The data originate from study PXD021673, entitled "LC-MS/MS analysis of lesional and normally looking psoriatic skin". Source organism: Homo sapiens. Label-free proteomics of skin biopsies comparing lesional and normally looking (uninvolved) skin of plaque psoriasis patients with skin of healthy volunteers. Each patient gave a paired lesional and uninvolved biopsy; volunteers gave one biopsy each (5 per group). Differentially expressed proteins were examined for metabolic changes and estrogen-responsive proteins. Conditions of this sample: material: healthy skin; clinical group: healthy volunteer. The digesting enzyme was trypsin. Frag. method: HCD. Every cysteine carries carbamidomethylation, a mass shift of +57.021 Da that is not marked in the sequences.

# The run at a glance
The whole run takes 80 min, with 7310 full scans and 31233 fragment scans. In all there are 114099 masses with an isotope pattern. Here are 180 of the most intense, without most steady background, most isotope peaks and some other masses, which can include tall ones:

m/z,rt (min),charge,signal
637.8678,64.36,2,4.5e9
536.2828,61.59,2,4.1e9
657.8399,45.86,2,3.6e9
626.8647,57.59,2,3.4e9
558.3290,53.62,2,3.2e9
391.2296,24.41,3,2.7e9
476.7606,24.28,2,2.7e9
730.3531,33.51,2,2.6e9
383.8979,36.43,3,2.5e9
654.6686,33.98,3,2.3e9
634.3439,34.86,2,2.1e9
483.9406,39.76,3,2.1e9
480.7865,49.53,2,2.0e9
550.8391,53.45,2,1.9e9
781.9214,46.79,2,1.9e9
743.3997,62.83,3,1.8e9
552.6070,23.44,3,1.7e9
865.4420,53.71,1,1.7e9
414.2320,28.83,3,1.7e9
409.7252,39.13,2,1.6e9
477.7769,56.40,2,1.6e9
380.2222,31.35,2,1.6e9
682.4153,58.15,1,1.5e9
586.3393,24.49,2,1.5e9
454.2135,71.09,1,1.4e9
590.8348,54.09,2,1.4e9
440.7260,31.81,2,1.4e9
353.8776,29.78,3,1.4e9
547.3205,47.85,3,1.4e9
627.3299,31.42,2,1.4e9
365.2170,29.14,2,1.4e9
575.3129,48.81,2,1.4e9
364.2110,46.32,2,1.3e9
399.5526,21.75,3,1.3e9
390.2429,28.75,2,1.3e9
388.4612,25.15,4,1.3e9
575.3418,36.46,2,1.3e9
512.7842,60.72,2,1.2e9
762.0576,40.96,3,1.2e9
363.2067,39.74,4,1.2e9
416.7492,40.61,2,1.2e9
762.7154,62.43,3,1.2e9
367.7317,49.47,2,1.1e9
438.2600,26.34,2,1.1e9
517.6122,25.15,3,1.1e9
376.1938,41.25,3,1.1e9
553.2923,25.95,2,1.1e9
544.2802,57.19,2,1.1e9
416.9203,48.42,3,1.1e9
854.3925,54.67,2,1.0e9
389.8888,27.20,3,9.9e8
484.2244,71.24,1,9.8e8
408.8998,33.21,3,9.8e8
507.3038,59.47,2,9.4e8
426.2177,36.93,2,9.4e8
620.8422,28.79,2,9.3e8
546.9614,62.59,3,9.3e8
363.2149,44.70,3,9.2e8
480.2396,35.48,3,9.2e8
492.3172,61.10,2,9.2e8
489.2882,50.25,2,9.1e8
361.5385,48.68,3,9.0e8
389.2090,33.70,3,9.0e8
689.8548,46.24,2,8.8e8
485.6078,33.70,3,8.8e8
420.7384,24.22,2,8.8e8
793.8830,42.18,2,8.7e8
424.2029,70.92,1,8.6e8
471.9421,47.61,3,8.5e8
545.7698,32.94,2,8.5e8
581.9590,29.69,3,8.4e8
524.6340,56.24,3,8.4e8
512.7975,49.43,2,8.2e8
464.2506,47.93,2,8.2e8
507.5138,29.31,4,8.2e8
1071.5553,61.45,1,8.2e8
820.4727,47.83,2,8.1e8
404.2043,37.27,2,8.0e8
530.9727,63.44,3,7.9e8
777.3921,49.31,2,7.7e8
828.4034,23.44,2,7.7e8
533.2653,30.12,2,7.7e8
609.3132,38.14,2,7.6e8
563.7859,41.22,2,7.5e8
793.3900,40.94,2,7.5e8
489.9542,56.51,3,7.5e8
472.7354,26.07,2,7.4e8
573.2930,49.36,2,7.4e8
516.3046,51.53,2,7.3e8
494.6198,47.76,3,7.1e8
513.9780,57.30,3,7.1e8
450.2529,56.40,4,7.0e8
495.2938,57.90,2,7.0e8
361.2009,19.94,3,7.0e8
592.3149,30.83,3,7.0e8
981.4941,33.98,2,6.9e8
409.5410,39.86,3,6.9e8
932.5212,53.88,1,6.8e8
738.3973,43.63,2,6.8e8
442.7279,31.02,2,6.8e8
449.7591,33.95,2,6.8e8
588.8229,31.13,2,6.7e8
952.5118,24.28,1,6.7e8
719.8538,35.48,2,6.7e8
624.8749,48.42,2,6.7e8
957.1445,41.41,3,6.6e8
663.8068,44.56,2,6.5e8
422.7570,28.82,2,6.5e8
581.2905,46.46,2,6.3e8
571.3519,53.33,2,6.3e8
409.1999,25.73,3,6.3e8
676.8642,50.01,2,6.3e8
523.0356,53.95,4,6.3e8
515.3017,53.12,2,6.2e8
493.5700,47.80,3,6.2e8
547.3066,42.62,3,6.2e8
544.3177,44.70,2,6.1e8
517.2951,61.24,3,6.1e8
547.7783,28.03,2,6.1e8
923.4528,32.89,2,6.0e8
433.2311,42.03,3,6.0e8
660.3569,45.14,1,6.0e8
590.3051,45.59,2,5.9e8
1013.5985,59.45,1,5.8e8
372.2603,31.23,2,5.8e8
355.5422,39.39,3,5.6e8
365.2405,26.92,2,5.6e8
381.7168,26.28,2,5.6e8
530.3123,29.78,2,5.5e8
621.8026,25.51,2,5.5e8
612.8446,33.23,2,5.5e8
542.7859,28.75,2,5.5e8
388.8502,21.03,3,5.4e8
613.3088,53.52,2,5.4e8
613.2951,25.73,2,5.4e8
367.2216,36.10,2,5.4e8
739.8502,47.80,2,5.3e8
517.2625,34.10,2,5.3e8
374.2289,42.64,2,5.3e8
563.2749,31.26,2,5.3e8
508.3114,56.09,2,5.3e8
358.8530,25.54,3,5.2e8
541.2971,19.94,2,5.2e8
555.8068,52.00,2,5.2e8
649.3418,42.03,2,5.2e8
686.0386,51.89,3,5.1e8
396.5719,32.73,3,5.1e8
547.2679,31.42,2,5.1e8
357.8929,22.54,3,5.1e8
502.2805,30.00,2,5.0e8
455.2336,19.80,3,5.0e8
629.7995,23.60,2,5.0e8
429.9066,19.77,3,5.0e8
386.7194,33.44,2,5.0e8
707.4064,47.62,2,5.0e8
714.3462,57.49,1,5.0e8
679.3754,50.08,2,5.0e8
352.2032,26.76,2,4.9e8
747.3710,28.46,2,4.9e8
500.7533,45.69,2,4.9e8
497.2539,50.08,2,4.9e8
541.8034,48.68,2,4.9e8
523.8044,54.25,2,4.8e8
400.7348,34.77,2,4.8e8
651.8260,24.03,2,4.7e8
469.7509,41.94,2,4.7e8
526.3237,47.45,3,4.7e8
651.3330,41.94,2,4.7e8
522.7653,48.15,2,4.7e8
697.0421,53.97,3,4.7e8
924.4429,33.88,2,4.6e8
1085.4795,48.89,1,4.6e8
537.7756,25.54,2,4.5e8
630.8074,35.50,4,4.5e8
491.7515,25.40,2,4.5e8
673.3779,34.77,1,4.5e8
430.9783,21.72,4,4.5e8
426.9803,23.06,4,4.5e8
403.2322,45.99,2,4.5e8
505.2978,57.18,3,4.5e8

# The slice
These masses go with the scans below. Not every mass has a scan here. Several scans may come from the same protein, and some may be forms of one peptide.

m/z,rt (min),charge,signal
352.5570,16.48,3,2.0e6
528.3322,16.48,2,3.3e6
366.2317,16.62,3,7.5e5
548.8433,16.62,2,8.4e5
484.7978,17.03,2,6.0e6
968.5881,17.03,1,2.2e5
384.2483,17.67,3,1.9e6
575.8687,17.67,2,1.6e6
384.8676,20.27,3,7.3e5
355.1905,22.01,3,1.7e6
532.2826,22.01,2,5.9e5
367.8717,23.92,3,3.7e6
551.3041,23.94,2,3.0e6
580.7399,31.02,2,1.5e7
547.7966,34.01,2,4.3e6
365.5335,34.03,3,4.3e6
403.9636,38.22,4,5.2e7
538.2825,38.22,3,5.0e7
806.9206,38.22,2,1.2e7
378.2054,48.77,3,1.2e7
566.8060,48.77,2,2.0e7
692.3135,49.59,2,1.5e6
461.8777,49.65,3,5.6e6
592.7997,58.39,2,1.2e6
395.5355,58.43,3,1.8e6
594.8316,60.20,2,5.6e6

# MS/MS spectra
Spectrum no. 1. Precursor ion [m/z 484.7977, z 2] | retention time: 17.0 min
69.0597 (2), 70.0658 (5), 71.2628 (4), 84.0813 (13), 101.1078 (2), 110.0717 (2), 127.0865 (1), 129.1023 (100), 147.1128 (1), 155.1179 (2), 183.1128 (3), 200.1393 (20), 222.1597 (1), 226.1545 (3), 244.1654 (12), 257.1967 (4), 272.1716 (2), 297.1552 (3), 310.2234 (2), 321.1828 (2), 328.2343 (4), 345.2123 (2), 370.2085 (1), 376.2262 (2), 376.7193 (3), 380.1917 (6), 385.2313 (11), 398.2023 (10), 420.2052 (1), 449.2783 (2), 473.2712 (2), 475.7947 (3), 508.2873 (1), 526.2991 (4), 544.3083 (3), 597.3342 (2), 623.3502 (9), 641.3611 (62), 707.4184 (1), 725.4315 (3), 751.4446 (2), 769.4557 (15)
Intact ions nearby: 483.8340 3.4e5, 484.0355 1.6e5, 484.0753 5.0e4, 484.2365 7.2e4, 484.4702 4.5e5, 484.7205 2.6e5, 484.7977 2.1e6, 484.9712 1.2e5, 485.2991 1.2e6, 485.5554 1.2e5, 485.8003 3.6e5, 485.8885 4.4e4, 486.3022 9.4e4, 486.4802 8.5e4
Fragment ions:
147.1128  y1
244.1654  y2
345.2123  y3
473.2712  y5
544.3083  y6
641.3611  y7
321.1828  y7++
769.4557  y8
385.2313  y8++
449.2783  y9++
200.1393  b2
328.2343  b3
725.4315  b8
129.1023  y1-H2O
226.1545  y2-H2O
526.2991  y6-H2O
623.3502  y7-H2O
751.4446  y8-H2O
376.2262  y8-H2O++
376.7193  y8-NH3++
183.1128  b2-NH3
310.2234  b3-H2O
707.4184  b8-H2O
475.7947  p-H2O++
257.1967  int. KK
297.1552  int. PAGA
398.2023  int. PAGAT
70.0658  P immonium
84.0813  K-NH3 immonium
101.1078  K immonium
Sequence: AKKPAGATPK
Match probability: 99%
Runners-up: none
Source protein: Histone H1.5 (H1-5, P16401)

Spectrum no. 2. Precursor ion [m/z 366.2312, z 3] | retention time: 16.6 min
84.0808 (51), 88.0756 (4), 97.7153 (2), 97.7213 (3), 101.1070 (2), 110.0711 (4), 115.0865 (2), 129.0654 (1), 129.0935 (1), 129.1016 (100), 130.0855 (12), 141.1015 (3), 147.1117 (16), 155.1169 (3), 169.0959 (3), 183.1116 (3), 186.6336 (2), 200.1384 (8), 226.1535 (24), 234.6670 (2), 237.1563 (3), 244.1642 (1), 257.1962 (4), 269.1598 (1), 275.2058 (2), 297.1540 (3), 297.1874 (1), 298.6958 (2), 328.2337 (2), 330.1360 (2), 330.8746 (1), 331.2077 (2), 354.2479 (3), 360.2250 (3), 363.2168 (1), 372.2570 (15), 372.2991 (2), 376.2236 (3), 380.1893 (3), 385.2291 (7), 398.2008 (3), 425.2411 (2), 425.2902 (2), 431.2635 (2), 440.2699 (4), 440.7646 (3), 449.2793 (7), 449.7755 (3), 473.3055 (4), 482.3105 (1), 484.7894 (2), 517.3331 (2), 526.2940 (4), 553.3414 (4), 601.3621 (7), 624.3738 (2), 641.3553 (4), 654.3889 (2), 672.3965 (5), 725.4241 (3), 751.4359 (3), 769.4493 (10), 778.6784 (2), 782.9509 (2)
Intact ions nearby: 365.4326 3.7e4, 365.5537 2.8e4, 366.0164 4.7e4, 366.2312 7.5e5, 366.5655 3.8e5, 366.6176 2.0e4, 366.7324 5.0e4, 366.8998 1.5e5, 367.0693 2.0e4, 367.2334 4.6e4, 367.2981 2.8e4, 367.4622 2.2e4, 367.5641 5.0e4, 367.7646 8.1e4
Against scan 1, this peptide measures about 128.09 Da heavier. Shared peaks include that scan's b2, b3, b8 and y1. Shifted by that mass: scan 1's y2 to 372.2570 (y3 here), y3 to 473.3055 (y4 here), y5 to 601.3621 (y6 here), y6 to 672.3965 (y7 here), y7 to 769.4493 (y8 here).
Fragment ions:
147.1117  y1
275.2058  y2
372.2570  y3
186.6336  y3++
473.3055  y4
237.1563  y4++
601.3621  y6
672.3965  y7
769.4493  y8
385.2291  y8++
449.2793  y9++
200.1384  b2
328.2337  b3
425.2902  b4
553.3414  b6
624.3738  b7
725.4241  b8
363.2168  b8++
129.1016  y1-H2O
130.0855  y1-NH3
257.1962  y2-H2O
354.2479  y3-H2O
654.3889  y7-H2O
751.4359  y8-H2O
376.2236  y8-H2O++
440.2699  y9-H2O++
440.7646  y9-NH3++
183.1116  b2-NH3
360.2250  p-H2O+++
297.1540  int. PAGA
297.1874  int. KPA
398.2008  int. PAGAT
84.0808  K-NH3 immonium
101.1070  K immonium
Sequence: AKKPAGATPKK
Match probability: 99%
Runners-up: none
Source protein: Histone H1.5 (H1-5, P16401)

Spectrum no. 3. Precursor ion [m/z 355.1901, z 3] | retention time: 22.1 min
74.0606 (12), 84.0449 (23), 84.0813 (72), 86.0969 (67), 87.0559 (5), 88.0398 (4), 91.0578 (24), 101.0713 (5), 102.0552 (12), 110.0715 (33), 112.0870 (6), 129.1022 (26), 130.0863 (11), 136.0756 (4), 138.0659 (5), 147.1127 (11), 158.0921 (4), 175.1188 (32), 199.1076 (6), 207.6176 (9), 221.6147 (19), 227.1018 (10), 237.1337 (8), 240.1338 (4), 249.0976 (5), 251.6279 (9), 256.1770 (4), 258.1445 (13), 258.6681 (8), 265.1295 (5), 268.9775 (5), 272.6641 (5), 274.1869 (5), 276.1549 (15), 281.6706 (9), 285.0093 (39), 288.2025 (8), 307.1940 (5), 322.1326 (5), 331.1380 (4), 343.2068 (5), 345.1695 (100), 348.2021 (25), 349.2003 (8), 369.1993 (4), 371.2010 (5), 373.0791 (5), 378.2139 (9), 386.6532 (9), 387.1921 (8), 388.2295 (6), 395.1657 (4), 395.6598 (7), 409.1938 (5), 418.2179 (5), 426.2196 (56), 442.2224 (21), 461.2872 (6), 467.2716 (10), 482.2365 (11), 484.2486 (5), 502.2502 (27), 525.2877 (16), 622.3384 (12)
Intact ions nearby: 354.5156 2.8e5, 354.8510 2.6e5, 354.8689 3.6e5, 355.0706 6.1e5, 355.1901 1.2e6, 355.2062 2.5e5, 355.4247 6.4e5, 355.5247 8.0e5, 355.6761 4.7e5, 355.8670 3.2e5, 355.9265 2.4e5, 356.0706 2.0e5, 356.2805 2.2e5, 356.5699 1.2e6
Fragment ions:
175.1188  y1
369.1993  y3
426.2196  y4
525.2877  y5
622.3384  y6
345.1695  b3
442.2224  b4
221.6147  b4++
158.0921  y1-NH3
409.1938  y4-NH3
110.0715  H immonium
112.0870  R-NH3 immonium
Sequence: RMGPPVGGHR
Match probability: 99%
Runners-up: none
Source protein: Heterogeneous nuclear ribonucleoprotein L (HNRNPL, P14866)

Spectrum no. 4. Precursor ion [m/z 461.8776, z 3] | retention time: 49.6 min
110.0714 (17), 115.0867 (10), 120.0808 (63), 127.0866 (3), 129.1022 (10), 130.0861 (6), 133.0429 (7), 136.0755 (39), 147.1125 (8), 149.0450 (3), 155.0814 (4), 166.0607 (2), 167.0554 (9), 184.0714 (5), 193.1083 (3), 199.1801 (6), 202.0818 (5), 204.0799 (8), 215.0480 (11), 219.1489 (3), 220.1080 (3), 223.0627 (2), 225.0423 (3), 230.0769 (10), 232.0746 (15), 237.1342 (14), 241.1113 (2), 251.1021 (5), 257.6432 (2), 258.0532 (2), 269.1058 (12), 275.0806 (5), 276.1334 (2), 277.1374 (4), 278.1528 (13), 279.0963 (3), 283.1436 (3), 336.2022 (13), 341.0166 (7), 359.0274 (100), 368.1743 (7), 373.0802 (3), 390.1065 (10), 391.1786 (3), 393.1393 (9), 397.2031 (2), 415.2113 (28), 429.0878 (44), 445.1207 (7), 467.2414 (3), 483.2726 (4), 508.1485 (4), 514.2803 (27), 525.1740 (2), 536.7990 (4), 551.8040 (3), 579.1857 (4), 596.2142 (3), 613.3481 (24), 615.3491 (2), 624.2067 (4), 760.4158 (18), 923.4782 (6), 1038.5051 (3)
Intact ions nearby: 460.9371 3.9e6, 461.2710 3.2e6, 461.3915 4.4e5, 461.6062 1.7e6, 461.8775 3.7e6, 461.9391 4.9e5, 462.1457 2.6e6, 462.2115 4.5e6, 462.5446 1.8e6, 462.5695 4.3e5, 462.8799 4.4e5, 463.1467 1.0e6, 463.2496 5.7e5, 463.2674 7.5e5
Fragment ions:
147.1125  y1
278.1528  y2
415.2113  y3
514.2803  y4
257.6432  y4++
613.3481  y5
760.4158  y6
923.4782  y7
1038.5051  y8
232.0746  b2
624.2067  b5
129.1022  y1-H2O
130.0861  y1-NH3
397.2031  y3-H2O
204.0799  a2
596.2142  a5
202.0818  int. ND-CO
230.0769  int. ND
237.1342  int. VH
241.1113  int. HM-CO
251.1021  int. DY-CO
269.1058  int. HM
275.0806  int. CN
279.0963  int. DY
336.2022  int. VVH
368.1743  int. VHM
390.1065  int. CND
393.1393  int. NDY
467.2414  int. VVHM
483.2726  int. FVVH
110.0714  H immonium
120.0808  F immonium
133.0429  C(cam) immonium
136.0755  Y immonium
Sequence: ACNDYFVVHMK
Match probability: 99%
Runners-up: none
Source protein: Protein S100-A10 (S100A10, P60903)

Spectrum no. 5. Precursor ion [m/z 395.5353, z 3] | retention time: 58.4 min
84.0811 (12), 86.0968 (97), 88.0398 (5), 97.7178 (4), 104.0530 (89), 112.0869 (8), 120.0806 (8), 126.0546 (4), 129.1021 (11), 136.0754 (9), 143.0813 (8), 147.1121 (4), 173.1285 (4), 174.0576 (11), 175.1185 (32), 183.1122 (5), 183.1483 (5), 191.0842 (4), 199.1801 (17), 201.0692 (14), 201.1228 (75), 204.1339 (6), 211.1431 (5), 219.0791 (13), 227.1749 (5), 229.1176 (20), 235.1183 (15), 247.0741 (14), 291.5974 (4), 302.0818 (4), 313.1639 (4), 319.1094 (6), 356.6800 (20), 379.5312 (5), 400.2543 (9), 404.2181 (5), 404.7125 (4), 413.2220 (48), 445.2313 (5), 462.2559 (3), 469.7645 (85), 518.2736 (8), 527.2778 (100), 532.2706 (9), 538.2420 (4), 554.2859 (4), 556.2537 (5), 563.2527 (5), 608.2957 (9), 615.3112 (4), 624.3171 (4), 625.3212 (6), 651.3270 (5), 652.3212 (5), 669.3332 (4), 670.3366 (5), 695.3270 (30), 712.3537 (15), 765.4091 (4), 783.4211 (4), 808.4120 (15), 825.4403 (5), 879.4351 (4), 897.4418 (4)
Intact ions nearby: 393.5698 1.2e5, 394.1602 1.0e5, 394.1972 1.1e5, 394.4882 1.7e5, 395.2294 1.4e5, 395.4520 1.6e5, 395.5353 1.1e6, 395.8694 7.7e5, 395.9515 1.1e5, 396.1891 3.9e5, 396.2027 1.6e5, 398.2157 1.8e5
Fragment ions:
175.1185  y1
462.2559  y3
625.3212  y4
313.1639  y4++
712.3537  y5
356.6800  y5++
825.4403  y6
413.2220  y6++
469.7645  y7++
527.2778  y8++
247.0741  b2
445.2313  y3-NH3
608.2957  y4-NH3
695.3270  y5-NH3
808.4120  y6-NH3
404.2181  y6-H2O++
404.7125  y6-NH3++
518.2736  y8-H2O++
219.0791  a2
173.1285  int. LS-CO
183.1122  int. LS-H2O
199.1801  int. IL-CO
201.1228  int. LS
227.1749  int. IL
229.1176  int. DI
538.2420  int. SYMR
86.0968  L/I immonium
88.0398  D immonium
104.0530  M immonium
112.0869  R-NH3 immonium
136.0754  Y immonium
Sequence: MDILSYMRR
Match probability: 99%
Runners-up: none
Source protein: Glutathione peroxidase 3 (GPX3, P22352)

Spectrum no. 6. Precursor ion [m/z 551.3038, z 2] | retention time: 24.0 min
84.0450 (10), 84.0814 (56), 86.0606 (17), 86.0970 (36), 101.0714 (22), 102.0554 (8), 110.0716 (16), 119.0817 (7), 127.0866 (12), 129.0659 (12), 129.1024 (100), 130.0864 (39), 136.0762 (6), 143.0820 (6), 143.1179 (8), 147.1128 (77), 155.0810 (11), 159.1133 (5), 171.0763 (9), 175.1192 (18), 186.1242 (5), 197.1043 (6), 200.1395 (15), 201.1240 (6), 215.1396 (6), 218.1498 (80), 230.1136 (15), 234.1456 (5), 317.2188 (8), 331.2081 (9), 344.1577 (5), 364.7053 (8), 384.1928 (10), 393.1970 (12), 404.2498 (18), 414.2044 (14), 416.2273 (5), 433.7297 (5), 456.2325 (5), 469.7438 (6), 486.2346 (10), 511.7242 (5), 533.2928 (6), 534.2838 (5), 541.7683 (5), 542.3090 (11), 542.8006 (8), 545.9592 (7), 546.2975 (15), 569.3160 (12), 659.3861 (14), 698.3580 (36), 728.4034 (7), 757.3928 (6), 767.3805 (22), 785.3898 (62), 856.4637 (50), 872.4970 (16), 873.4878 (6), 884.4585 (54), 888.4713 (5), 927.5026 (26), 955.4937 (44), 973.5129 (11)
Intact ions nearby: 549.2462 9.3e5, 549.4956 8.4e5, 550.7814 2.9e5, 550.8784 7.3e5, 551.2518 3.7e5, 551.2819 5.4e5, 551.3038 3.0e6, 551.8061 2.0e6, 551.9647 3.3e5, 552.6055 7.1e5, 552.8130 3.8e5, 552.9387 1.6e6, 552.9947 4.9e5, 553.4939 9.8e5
Fragment ions:
147.1128  y1
218.1498  y2
317.2188  y3
404.2498  y4
533.2928  y5
888.4713  y8
456.2325  b4
569.3160  b5
698.3580  b6
785.3898  b7
393.1970  b7++
884.4585  b8
955.4937  b9
129.1024  y1-H2O
130.0864  y1-NH3
200.1395  y2-H2O
201.1240  y2-NH3
197.1043  b2-NH3
767.3805  b7-H2O
384.1928  b7-H2O++
433.7297  b8-H2O++
757.3928  a7
856.4637  a8
927.5026  a9
84.0450  E-H2O immonium
84.0814  K-NH3 immonium
86.0970  L/I immonium
101.0714  Q immonium
102.0554  E immonium
Sequence: GRQNLESVAK
Match probability: 99%
Runners-up: none
Source protein: Sciellin (SCEL, O95171)

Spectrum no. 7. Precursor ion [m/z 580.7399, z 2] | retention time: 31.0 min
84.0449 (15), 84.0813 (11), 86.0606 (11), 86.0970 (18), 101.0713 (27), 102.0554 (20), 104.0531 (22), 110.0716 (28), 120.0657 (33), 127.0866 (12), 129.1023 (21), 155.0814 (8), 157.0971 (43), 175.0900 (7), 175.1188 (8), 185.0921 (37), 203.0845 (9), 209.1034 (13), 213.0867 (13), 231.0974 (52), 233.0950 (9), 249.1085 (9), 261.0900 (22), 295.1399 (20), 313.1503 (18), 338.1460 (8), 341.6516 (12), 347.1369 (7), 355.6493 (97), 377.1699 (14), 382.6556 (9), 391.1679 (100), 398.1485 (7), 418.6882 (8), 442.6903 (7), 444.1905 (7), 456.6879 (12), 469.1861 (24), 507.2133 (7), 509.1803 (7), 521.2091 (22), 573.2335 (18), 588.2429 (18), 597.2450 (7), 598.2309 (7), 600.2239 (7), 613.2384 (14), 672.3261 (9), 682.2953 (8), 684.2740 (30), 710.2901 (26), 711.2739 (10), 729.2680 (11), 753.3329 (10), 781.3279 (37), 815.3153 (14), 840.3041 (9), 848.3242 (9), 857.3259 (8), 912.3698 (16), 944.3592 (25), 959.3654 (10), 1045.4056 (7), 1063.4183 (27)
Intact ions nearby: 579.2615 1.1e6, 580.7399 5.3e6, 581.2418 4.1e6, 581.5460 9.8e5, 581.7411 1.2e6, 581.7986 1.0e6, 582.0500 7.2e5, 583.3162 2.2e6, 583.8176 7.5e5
Fragment ions:
120.0657  y1
249.1085  y2
588.2429  y5
848.3242  y7
1063.4183  y9
185.0921  b2
313.1503  b3
444.1905  b4
573.2335  b5
710.2901  b6
355.6493  b6++
781.3279  b7
391.1679  b7++
912.3698  b8
456.6879  b8++
521.2091  b9++
102.0554  y1-H2O
231.0974  y2-H2O
959.3654  y8-NH3
1045.4056  y9-H2O
295.1399  b3-H2O
347.1369  b6-NH3++
382.6556  b7-NH3++
157.0971  a2
682.2953  a6
753.3329  a7
175.0900  int. AM-CO
203.0845  int. AM
209.1034  int. HA
233.0950  int. ME-CO
261.0900  int. ME
338.1460  int. EHA
398.1485  int. MEH
469.1861  int. MEHA
84.0449  E-H2O immonium
101.0713  Q immonium
104.0531  M immonium
110.0716  H immonium
Sequence: PSQMEHAMET
Match probability: 99%
Runners-up: none
Source protein: Protein S100-A10 (S100A10, P60903)

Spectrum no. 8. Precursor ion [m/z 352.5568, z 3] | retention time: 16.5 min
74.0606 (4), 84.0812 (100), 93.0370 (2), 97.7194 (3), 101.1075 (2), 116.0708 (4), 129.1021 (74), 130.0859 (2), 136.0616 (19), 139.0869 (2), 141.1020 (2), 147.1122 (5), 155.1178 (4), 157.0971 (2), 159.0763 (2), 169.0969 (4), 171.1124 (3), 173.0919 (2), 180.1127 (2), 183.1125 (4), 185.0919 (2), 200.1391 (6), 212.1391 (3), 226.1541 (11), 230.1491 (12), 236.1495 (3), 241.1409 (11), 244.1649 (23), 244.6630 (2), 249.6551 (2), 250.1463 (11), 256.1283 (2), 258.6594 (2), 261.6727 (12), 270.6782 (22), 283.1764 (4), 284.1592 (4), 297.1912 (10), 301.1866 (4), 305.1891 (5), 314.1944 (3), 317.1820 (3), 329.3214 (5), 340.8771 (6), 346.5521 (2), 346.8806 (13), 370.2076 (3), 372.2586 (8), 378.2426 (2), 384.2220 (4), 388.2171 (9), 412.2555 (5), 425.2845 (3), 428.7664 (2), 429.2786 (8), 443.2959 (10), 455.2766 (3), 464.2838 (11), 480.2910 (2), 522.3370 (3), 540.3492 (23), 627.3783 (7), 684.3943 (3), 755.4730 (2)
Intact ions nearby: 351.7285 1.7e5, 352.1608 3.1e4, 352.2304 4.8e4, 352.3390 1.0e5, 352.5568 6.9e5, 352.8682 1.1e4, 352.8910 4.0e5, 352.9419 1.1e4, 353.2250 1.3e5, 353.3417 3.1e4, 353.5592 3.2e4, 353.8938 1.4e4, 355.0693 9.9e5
Fragment ions:
147.1122  y1
74.0606  y1++
244.1649  y2
372.2586  y3
443.2959  y4
540.3492  y5
270.6782  y5++
627.3783  y6
314.1944  y6++
755.4730  y7
378.2426  y7++
428.7664  y8++
464.2838  y9++
200.1391  b2
301.1866  b3
429.2786  b4
258.6594  b5++
684.3943  b7
455.2766  b9++
129.1021  y1-H2O
130.0859  y1-NH3
226.1541  y2-H2O
425.2845  y4-H2O
305.1891  y6-H2O++
183.1125  b2-NH3
283.1764  b3-H2O
284.1592  b3-NH3
412.2555  b4-NH3
249.6551  b5-H2O++
250.1463  b5-NH3++
101.1075  a1
346.5521  p-H2O+++
346.8806  p-NH3+++
256.1283  int. SPA
297.1912  int. PAK
317.1820  int. TKS
384.2220  int. KSPA
388.2171  int. ATKS
84.0812  K-NH3 immonium
Sequence: KATKSPAKPK
Match probability: 99%
Runners-up: none
Source protein: Histone H1.5 (H1-5, P16401)

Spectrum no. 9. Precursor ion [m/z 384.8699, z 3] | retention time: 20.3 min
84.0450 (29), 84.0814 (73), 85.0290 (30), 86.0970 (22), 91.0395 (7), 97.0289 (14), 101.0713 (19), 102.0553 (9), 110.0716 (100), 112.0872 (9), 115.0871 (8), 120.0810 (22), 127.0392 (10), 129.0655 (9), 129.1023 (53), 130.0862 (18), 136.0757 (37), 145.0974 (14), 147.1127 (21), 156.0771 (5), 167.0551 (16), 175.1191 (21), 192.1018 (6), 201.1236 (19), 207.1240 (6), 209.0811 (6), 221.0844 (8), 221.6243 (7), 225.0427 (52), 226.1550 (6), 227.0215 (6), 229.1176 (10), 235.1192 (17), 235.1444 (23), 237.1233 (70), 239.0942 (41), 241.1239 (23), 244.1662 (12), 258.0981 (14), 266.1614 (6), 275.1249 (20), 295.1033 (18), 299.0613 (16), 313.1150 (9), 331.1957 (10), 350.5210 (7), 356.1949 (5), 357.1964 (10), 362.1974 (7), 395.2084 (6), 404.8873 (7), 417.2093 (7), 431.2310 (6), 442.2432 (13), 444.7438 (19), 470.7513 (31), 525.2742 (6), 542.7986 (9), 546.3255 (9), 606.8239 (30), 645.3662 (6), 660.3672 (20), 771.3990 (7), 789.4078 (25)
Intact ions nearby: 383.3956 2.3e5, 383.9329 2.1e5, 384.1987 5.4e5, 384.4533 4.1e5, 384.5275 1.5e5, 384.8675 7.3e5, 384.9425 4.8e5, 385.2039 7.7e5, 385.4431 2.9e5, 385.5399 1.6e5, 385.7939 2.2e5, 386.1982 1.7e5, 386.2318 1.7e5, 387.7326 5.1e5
Fragment ions:
147.1127  y1
244.1662  y2
331.1957  y3
546.3255  y5
660.3672  y6
789.4078  y7
395.2084  y7++
444.7438  y8++
129.1023  y1-H2O
130.0862  y1-NH3
226.1550  y2-H2O
771.3990  y7-H2O
237.1233  a2
417.2093  int. NSKS
84.0450  E-H2O immonium
84.0814  K-NH3 immonium
102.0553  E immonium
136.0757  Y immonium
Sequence: TYVENSKSPK
Match probability: 99%
Runners-up: none
Source protein: Sciellin (SCEL, O95171)

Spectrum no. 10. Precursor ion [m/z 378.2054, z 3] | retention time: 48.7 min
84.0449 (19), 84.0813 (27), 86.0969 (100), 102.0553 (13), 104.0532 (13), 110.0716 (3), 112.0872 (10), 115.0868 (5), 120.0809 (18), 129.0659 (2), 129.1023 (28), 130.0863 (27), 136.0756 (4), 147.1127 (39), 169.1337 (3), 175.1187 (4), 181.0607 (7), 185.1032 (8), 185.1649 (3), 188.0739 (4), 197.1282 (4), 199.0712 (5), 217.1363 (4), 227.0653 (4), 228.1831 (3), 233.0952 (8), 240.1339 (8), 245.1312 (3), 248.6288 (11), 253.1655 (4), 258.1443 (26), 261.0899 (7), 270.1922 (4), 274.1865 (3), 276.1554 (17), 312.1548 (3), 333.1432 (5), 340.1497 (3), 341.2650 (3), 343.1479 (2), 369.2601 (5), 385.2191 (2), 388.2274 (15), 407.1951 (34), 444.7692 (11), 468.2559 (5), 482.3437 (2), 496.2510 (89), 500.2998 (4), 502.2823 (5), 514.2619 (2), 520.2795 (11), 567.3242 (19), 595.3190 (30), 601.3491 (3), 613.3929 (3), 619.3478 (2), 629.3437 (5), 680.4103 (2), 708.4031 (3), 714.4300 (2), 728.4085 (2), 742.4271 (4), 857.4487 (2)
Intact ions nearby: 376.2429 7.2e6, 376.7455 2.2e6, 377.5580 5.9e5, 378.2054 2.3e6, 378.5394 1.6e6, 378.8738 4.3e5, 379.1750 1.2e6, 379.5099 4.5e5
Fragment ions:
147.1127  y1
276.1554  y2
407.1951  y3
520.2795  y4
619.3478  y5
388.2274  y6++
444.7692  y7++
502.2823  y8++
514.2619  b4
857.4487  b7
129.1023  y1-H2O
130.0863  y1-NH3
258.1443  y2-H2O
227.0653  b2-H2O
340.1497  b3-H2O
496.2510  b4-H2O
248.6288  b4-H2O++
595.3190  b5-H2O
708.4031  b6-H2O
102.0553  a1
217.1363  int. LM-CO
233.0952  int. ME-CO
245.1312  int. LM
261.0899  int. ME
270.1922  int. LR
369.2601  int. LRV
385.2191  int. DLR
482.3437  int. LRVL
500.2998  int. RVLM
84.0449  E-H2O immonium
84.0813  K-NH3 immonium
86.0969  L/I immonium
104.0532  M immonium
112.0872  R-NH3 immonium
Sequence: EDLRVLMEK
Match probability: 99%
Runners-up: none
Source protein: Protein S100-A10 (S100A10, P60903)

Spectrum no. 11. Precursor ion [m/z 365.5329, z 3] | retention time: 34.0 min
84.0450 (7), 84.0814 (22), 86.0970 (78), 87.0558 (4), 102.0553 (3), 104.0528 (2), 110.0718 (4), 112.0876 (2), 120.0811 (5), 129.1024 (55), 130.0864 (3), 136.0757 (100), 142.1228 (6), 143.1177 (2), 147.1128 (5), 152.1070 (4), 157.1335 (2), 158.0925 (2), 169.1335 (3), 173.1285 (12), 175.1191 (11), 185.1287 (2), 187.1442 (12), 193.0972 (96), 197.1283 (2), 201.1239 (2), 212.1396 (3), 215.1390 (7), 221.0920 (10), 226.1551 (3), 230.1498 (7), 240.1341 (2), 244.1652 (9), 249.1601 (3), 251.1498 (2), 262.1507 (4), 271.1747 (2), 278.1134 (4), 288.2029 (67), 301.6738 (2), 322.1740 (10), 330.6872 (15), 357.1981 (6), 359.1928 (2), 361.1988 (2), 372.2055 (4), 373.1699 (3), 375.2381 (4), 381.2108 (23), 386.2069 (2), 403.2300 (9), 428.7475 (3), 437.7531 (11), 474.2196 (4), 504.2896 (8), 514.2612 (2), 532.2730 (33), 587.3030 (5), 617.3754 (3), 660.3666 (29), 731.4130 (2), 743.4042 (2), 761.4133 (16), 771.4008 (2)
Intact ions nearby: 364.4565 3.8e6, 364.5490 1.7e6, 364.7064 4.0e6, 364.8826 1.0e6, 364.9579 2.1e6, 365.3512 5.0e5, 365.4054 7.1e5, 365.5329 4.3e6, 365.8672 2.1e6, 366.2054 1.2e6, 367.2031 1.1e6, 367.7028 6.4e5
Fragment ions:
175.1191  y1
288.2029  y2
403.2300  y3
532.2730  y4
660.3666  y5
330.6872  y5++
761.4133  y6
381.2108  y6++
437.7531  y7++
221.0920  b2
158.0925  y1-NH3
271.1747  y2-NH3
386.2069  y3-NH3
514.2612  y4-H2O
322.1740  y5-NH3++
743.4042  y6-H2O
372.2055  y6-H2O++
428.7475  y7-H2O++
193.0972  a2
187.1442  int. LT-CO
197.1283  int. LT-H2O
212.1396  int. TK-H2O
215.1390  int. LT
230.1498  int. TK
359.1928  int. TKE
373.1699  int. KED
474.2196  int. TKED
84.0450  E-H2O immonium
84.0814  K-NH3 immonium
86.0970  L/I immonium
102.0553  E immonium
112.0876  R-NH3 immonium
136.0757  Y immonium
Sequence: GYLTKEDLR
Match probability: 99%
Runners-up: none
Source protein: Protein S100-A10 (S100A10, P60903)

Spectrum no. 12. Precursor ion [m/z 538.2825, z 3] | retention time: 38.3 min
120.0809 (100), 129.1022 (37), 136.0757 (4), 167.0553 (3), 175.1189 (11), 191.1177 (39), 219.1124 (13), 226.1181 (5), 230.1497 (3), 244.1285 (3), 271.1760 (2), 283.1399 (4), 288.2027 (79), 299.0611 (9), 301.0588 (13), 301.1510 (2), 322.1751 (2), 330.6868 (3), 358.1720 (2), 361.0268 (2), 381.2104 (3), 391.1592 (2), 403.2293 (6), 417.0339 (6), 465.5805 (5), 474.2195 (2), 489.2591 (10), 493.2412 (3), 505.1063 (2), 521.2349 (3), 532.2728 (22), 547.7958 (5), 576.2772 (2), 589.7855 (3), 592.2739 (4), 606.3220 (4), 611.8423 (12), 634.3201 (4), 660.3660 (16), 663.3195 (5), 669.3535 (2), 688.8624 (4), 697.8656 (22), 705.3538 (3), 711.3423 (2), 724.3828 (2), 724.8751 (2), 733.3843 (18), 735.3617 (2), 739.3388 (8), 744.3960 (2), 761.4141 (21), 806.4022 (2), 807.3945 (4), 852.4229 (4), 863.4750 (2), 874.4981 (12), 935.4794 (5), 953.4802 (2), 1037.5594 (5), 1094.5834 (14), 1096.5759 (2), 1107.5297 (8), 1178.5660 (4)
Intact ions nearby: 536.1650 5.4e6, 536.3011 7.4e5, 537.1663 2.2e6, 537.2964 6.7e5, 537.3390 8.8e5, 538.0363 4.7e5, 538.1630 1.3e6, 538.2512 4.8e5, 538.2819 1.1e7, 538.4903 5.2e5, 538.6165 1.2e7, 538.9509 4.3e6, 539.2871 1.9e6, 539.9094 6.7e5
Compared with scan 11, the neutral mass is about 518.25 Da heavier. The peaks in common include that scan's y1, y2, y3, y4, y5, y5++, y6 and y6++. Shifted by that mass: scan 11's b2 to 739.3388 (b7 here).
Fragment ions:
175.1189  y1
288.2027  y2
403.2293  y3
532.2728  y4
660.3660  y5
330.6868  y5++
761.4141  y6
381.2104  y6++
874.4981  y7
1037.5594  y8
1094.5834  y9
547.7958  y9++
611.8423  y10++
669.3535  y11++
697.8656  y12++
465.5805  y12+++
733.3843  y13++
489.2591  y13+++
219.1124  b2
391.1592  b4
576.2772  b6
739.3388  b7
852.4229  b8
663.3195  b12++
271.1760  y2-NH3
322.1751  y5-NH3++
688.8624  y12-H2O++
724.3828  y13-H2O++
724.8751  y13-NH3++
191.1177  a2
711.3423  a7
230.1497  int. TK
244.1285  int. DK
301.1510  int. GDK
358.1720  int. GDKG
474.2195  int. TKED
120.0809  F immonium
136.0757  Y immonium
Sequence: FAGDKGYLTKEDLR
Match probability: 99%
Runners-up: none
Source protein: Protein S100-A10 (S100A10, P60903)

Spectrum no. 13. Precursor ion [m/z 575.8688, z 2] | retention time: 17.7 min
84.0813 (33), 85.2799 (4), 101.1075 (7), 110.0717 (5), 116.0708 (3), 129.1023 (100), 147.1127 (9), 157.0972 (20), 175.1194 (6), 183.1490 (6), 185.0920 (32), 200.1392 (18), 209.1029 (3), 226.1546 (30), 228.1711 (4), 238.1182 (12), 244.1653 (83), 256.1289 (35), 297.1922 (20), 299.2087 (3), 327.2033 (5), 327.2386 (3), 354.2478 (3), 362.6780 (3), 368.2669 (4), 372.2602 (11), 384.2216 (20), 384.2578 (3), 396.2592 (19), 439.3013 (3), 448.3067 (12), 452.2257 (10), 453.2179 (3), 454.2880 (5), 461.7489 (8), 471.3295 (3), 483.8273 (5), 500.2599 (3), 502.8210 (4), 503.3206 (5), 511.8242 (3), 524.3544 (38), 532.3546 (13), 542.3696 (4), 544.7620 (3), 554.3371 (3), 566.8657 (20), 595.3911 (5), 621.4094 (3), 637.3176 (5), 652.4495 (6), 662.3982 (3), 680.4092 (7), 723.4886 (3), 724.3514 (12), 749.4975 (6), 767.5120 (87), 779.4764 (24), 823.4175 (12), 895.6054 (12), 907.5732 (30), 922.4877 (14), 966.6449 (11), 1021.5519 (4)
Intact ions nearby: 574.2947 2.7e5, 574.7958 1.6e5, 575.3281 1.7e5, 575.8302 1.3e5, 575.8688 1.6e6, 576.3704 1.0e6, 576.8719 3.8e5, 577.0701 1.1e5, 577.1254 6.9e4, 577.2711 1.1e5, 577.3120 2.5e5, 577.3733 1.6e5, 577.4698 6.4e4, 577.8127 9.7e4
Fragment ions:
147.1127  y1
244.1653  y2
372.2602  y3
471.3295  y4
542.3696  y5
767.5120  y7
384.2578  y7++
895.6054  y8
448.3067  y8++
966.6449  y9
483.8273  y9++
532.3546  y10++
185.0920  b2
256.1289  b3
384.2216  b4
680.4092  b7
779.4764  b8
907.5732  b9
454.2880  b9++
502.8210  b10++
129.1023  y1-H2O
226.1546  y2-H2O
354.2478  y3-H2O
238.1182  b3-H2O
662.3982  b7-H2O
157.0972  a2
566.8657  p-H2O++
200.1392  int. AK
228.1711  int. VK
297.1922  int. PAK
299.2087  int. KAV
396.2592  int. PKAV
524.3544  int. PKAVK
621.4094  int. PKAVKP
84.0813  K-NH3 immonium
101.1075  K immonium
503.3206  b10++ M+1
Sequence: SPAKPKAVKPK
Match probability: 99%
Runners-up: none
Source protein: Histone H1.5 (H1-5, P16401)

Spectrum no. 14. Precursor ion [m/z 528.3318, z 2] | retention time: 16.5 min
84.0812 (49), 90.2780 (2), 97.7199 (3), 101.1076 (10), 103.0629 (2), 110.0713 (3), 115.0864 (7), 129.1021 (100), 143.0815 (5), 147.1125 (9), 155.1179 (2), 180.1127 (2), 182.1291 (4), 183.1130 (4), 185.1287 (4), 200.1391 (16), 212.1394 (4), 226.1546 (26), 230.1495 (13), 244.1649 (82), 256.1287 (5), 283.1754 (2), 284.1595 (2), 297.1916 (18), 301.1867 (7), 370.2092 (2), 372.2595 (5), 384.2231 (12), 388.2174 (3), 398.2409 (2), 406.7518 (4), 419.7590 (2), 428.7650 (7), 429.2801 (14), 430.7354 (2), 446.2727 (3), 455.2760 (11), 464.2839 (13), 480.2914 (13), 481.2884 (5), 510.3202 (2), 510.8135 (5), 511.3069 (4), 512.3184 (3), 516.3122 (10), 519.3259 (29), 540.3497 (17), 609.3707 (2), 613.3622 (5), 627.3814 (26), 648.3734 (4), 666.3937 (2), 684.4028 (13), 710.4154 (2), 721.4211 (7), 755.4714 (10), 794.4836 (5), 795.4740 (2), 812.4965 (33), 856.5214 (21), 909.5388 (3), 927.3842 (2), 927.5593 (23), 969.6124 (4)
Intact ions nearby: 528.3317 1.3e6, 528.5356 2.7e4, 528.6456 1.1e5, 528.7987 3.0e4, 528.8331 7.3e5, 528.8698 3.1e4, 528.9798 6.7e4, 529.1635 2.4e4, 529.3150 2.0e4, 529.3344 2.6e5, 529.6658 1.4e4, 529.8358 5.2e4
Same neutral mass as scan 8, in a different charge state and at about the same time. The peaks in common include scan 8's y1, y2, y3, y5, y6, y7, y8++ and y9++.
Fragment ions:
147.1125  y1
244.1649  y2
372.2595  y3
540.3497  y5
627.3814  y6
755.4714  y7
856.5214  y8
428.7650  y8++
927.5593  y9
464.2839  y9++
200.1391  b2
301.1867  b3
429.2801  b4
516.3122  b5
613.3622  b6
684.4028  b7
812.4965  b8
406.7518  b8++
455.2760  b9++
129.1021  y1-H2O
226.1546  y2-H2O
609.3707  y6-H2O
419.7590  y8-H2O++
182.1291  b2-H2O
183.1130  b2-NH3
283.1754  b3-H2O
284.1595  b3-NH3
666.3937  b7-H2O
794.4836  b8-H2O
795.4740  b8-NH3
398.2409  b8-NH3++
446.2727  b9-H2O++
101.1076  a1
519.3259  p-H2O++
212.1394  int. TK-H2O
230.1495  int. TK
256.1287  int. SPA
297.1916  int. PAK
384.2231  int. KSPA
388.2174  int. ATKS
84.0812  K-NH3 immonium
Sequence: KATKSPAKPK
Match probability: 99%
Runners-up: none
Source protein: Histone H1.5 (H1-5, P16401)

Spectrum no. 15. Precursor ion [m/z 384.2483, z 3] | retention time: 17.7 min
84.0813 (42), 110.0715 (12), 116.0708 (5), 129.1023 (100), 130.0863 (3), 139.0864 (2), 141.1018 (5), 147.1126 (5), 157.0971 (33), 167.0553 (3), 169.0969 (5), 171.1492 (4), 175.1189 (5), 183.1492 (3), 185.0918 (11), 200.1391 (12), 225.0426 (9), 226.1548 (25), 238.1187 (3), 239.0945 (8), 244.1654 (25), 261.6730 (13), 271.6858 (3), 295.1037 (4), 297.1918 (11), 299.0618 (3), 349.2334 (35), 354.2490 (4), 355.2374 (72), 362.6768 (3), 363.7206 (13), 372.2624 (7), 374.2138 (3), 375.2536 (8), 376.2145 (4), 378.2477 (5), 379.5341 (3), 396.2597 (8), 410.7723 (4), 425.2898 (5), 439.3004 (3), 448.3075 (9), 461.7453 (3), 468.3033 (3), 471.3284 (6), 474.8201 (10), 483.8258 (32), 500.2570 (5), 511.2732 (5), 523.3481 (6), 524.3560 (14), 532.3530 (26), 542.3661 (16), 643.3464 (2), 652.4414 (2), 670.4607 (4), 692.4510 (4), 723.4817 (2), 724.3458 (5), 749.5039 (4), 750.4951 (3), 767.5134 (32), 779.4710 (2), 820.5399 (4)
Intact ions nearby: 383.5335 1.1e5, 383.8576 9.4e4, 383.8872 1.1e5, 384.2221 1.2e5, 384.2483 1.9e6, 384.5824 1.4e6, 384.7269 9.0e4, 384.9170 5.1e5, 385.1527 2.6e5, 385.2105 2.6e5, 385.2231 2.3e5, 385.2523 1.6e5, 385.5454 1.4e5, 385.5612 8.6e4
The same neutral mass as scan 13, at another charge and at about the same time. Recurring here: that scan's y2, y3, y4, y5, y7, y8++, y9++ and y10++.
Fragment ions:
147.1126  y1
244.1654  y2
372.2624  y3
471.3284  y4
542.3661  y5
271.6858  y5++
670.4607  y6
767.5134  y7
448.3075  y8++
483.8258  y9++
532.3530  y10++
185.0918  b2
779.4710  b8
129.1023  y1-H2O
130.0863  y1-NH3
226.1548  y2-H2O
354.2490  y3-H2O
355.2374  y3-NH3
238.1187  b3-H2O
157.0971  a2
378.2477  p-H2O+++
141.1018  int. PA-CO
169.0969  int. PA
200.1391  int. AK
297.1918  int. PAK
396.2597  int. PKAV
425.2898  int. AKPK
524.3560  int. PKAVK
84.0813  K-NH3 immonium
Sequence: SPAKPKAVKPK
Match probability: 99%
Runners-up: none
Source protein: Histone H1.5 (H1-5, P16401)

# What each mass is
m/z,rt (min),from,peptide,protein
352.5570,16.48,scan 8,KATKSPAKPK,H1-5
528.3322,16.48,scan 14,KATKSPAKPK,H1-5
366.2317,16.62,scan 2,AKKPAGATPKK,H1-5
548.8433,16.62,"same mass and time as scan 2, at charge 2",AKKPAGATPKK,H1-5
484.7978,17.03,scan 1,AKKPAGATPK,H1-5
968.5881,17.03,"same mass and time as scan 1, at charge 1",AKKPAGATPK,H1-5
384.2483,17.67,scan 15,SPAKPKAVKPK,H1-5
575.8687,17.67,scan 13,SPAKPKAVKPK,H1-5
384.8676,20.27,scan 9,TYVENSKSPK,SCEL
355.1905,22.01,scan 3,RMGPPVGGHR,HNRNPL
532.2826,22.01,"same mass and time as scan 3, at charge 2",RMGPPVGGHR,HNRNPL
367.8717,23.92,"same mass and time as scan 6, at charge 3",GRQNLESVAK,SCEL
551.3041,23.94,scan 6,GRQNLESVAK,SCEL
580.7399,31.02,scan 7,PSQMEHAMET,S100A10
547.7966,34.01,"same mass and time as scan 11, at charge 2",GYLTKEDLR,S100A10
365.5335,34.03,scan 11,GYLTKEDLR,S100A10
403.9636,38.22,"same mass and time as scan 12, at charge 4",FAGDKGYLTKEDLR,S100A10
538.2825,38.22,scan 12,FAGDKGYLTKEDLR,S100A10
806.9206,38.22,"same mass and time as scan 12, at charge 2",FAGDKGYLTKEDLR,S100A10
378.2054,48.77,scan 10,EDLRVLMEK,S100A10
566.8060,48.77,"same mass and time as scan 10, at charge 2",EDLRVLMEK,S100A10
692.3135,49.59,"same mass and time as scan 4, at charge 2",ACNDYFVVHMK,S100A10
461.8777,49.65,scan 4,ACNDYFVVHMK,S100A10
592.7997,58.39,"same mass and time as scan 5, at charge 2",MDILSYMRR,GPX3
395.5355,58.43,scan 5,MDILSYMRR,GPX3
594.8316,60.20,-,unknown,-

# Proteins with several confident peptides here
- Scans 1, 2, 8, 13, 14 and 15: 4 peptides of Histone H1.5 (H1-5, P16401). These scans cover residues 131-141 and 185-199 of its 226 residues.
- Scans 4, 7, 10, 11 and 12: 5 peptides of Protein S100-A10 (S100A10, P60903). These scans cover residues 2-11, 19-37 and 82-92 of its 97 residues.
- Scans 6 and 9: 2 peptides of Sciellin (SCEL, O95171). These scans cover residues 326-335 and 583-592 of its 688 residues.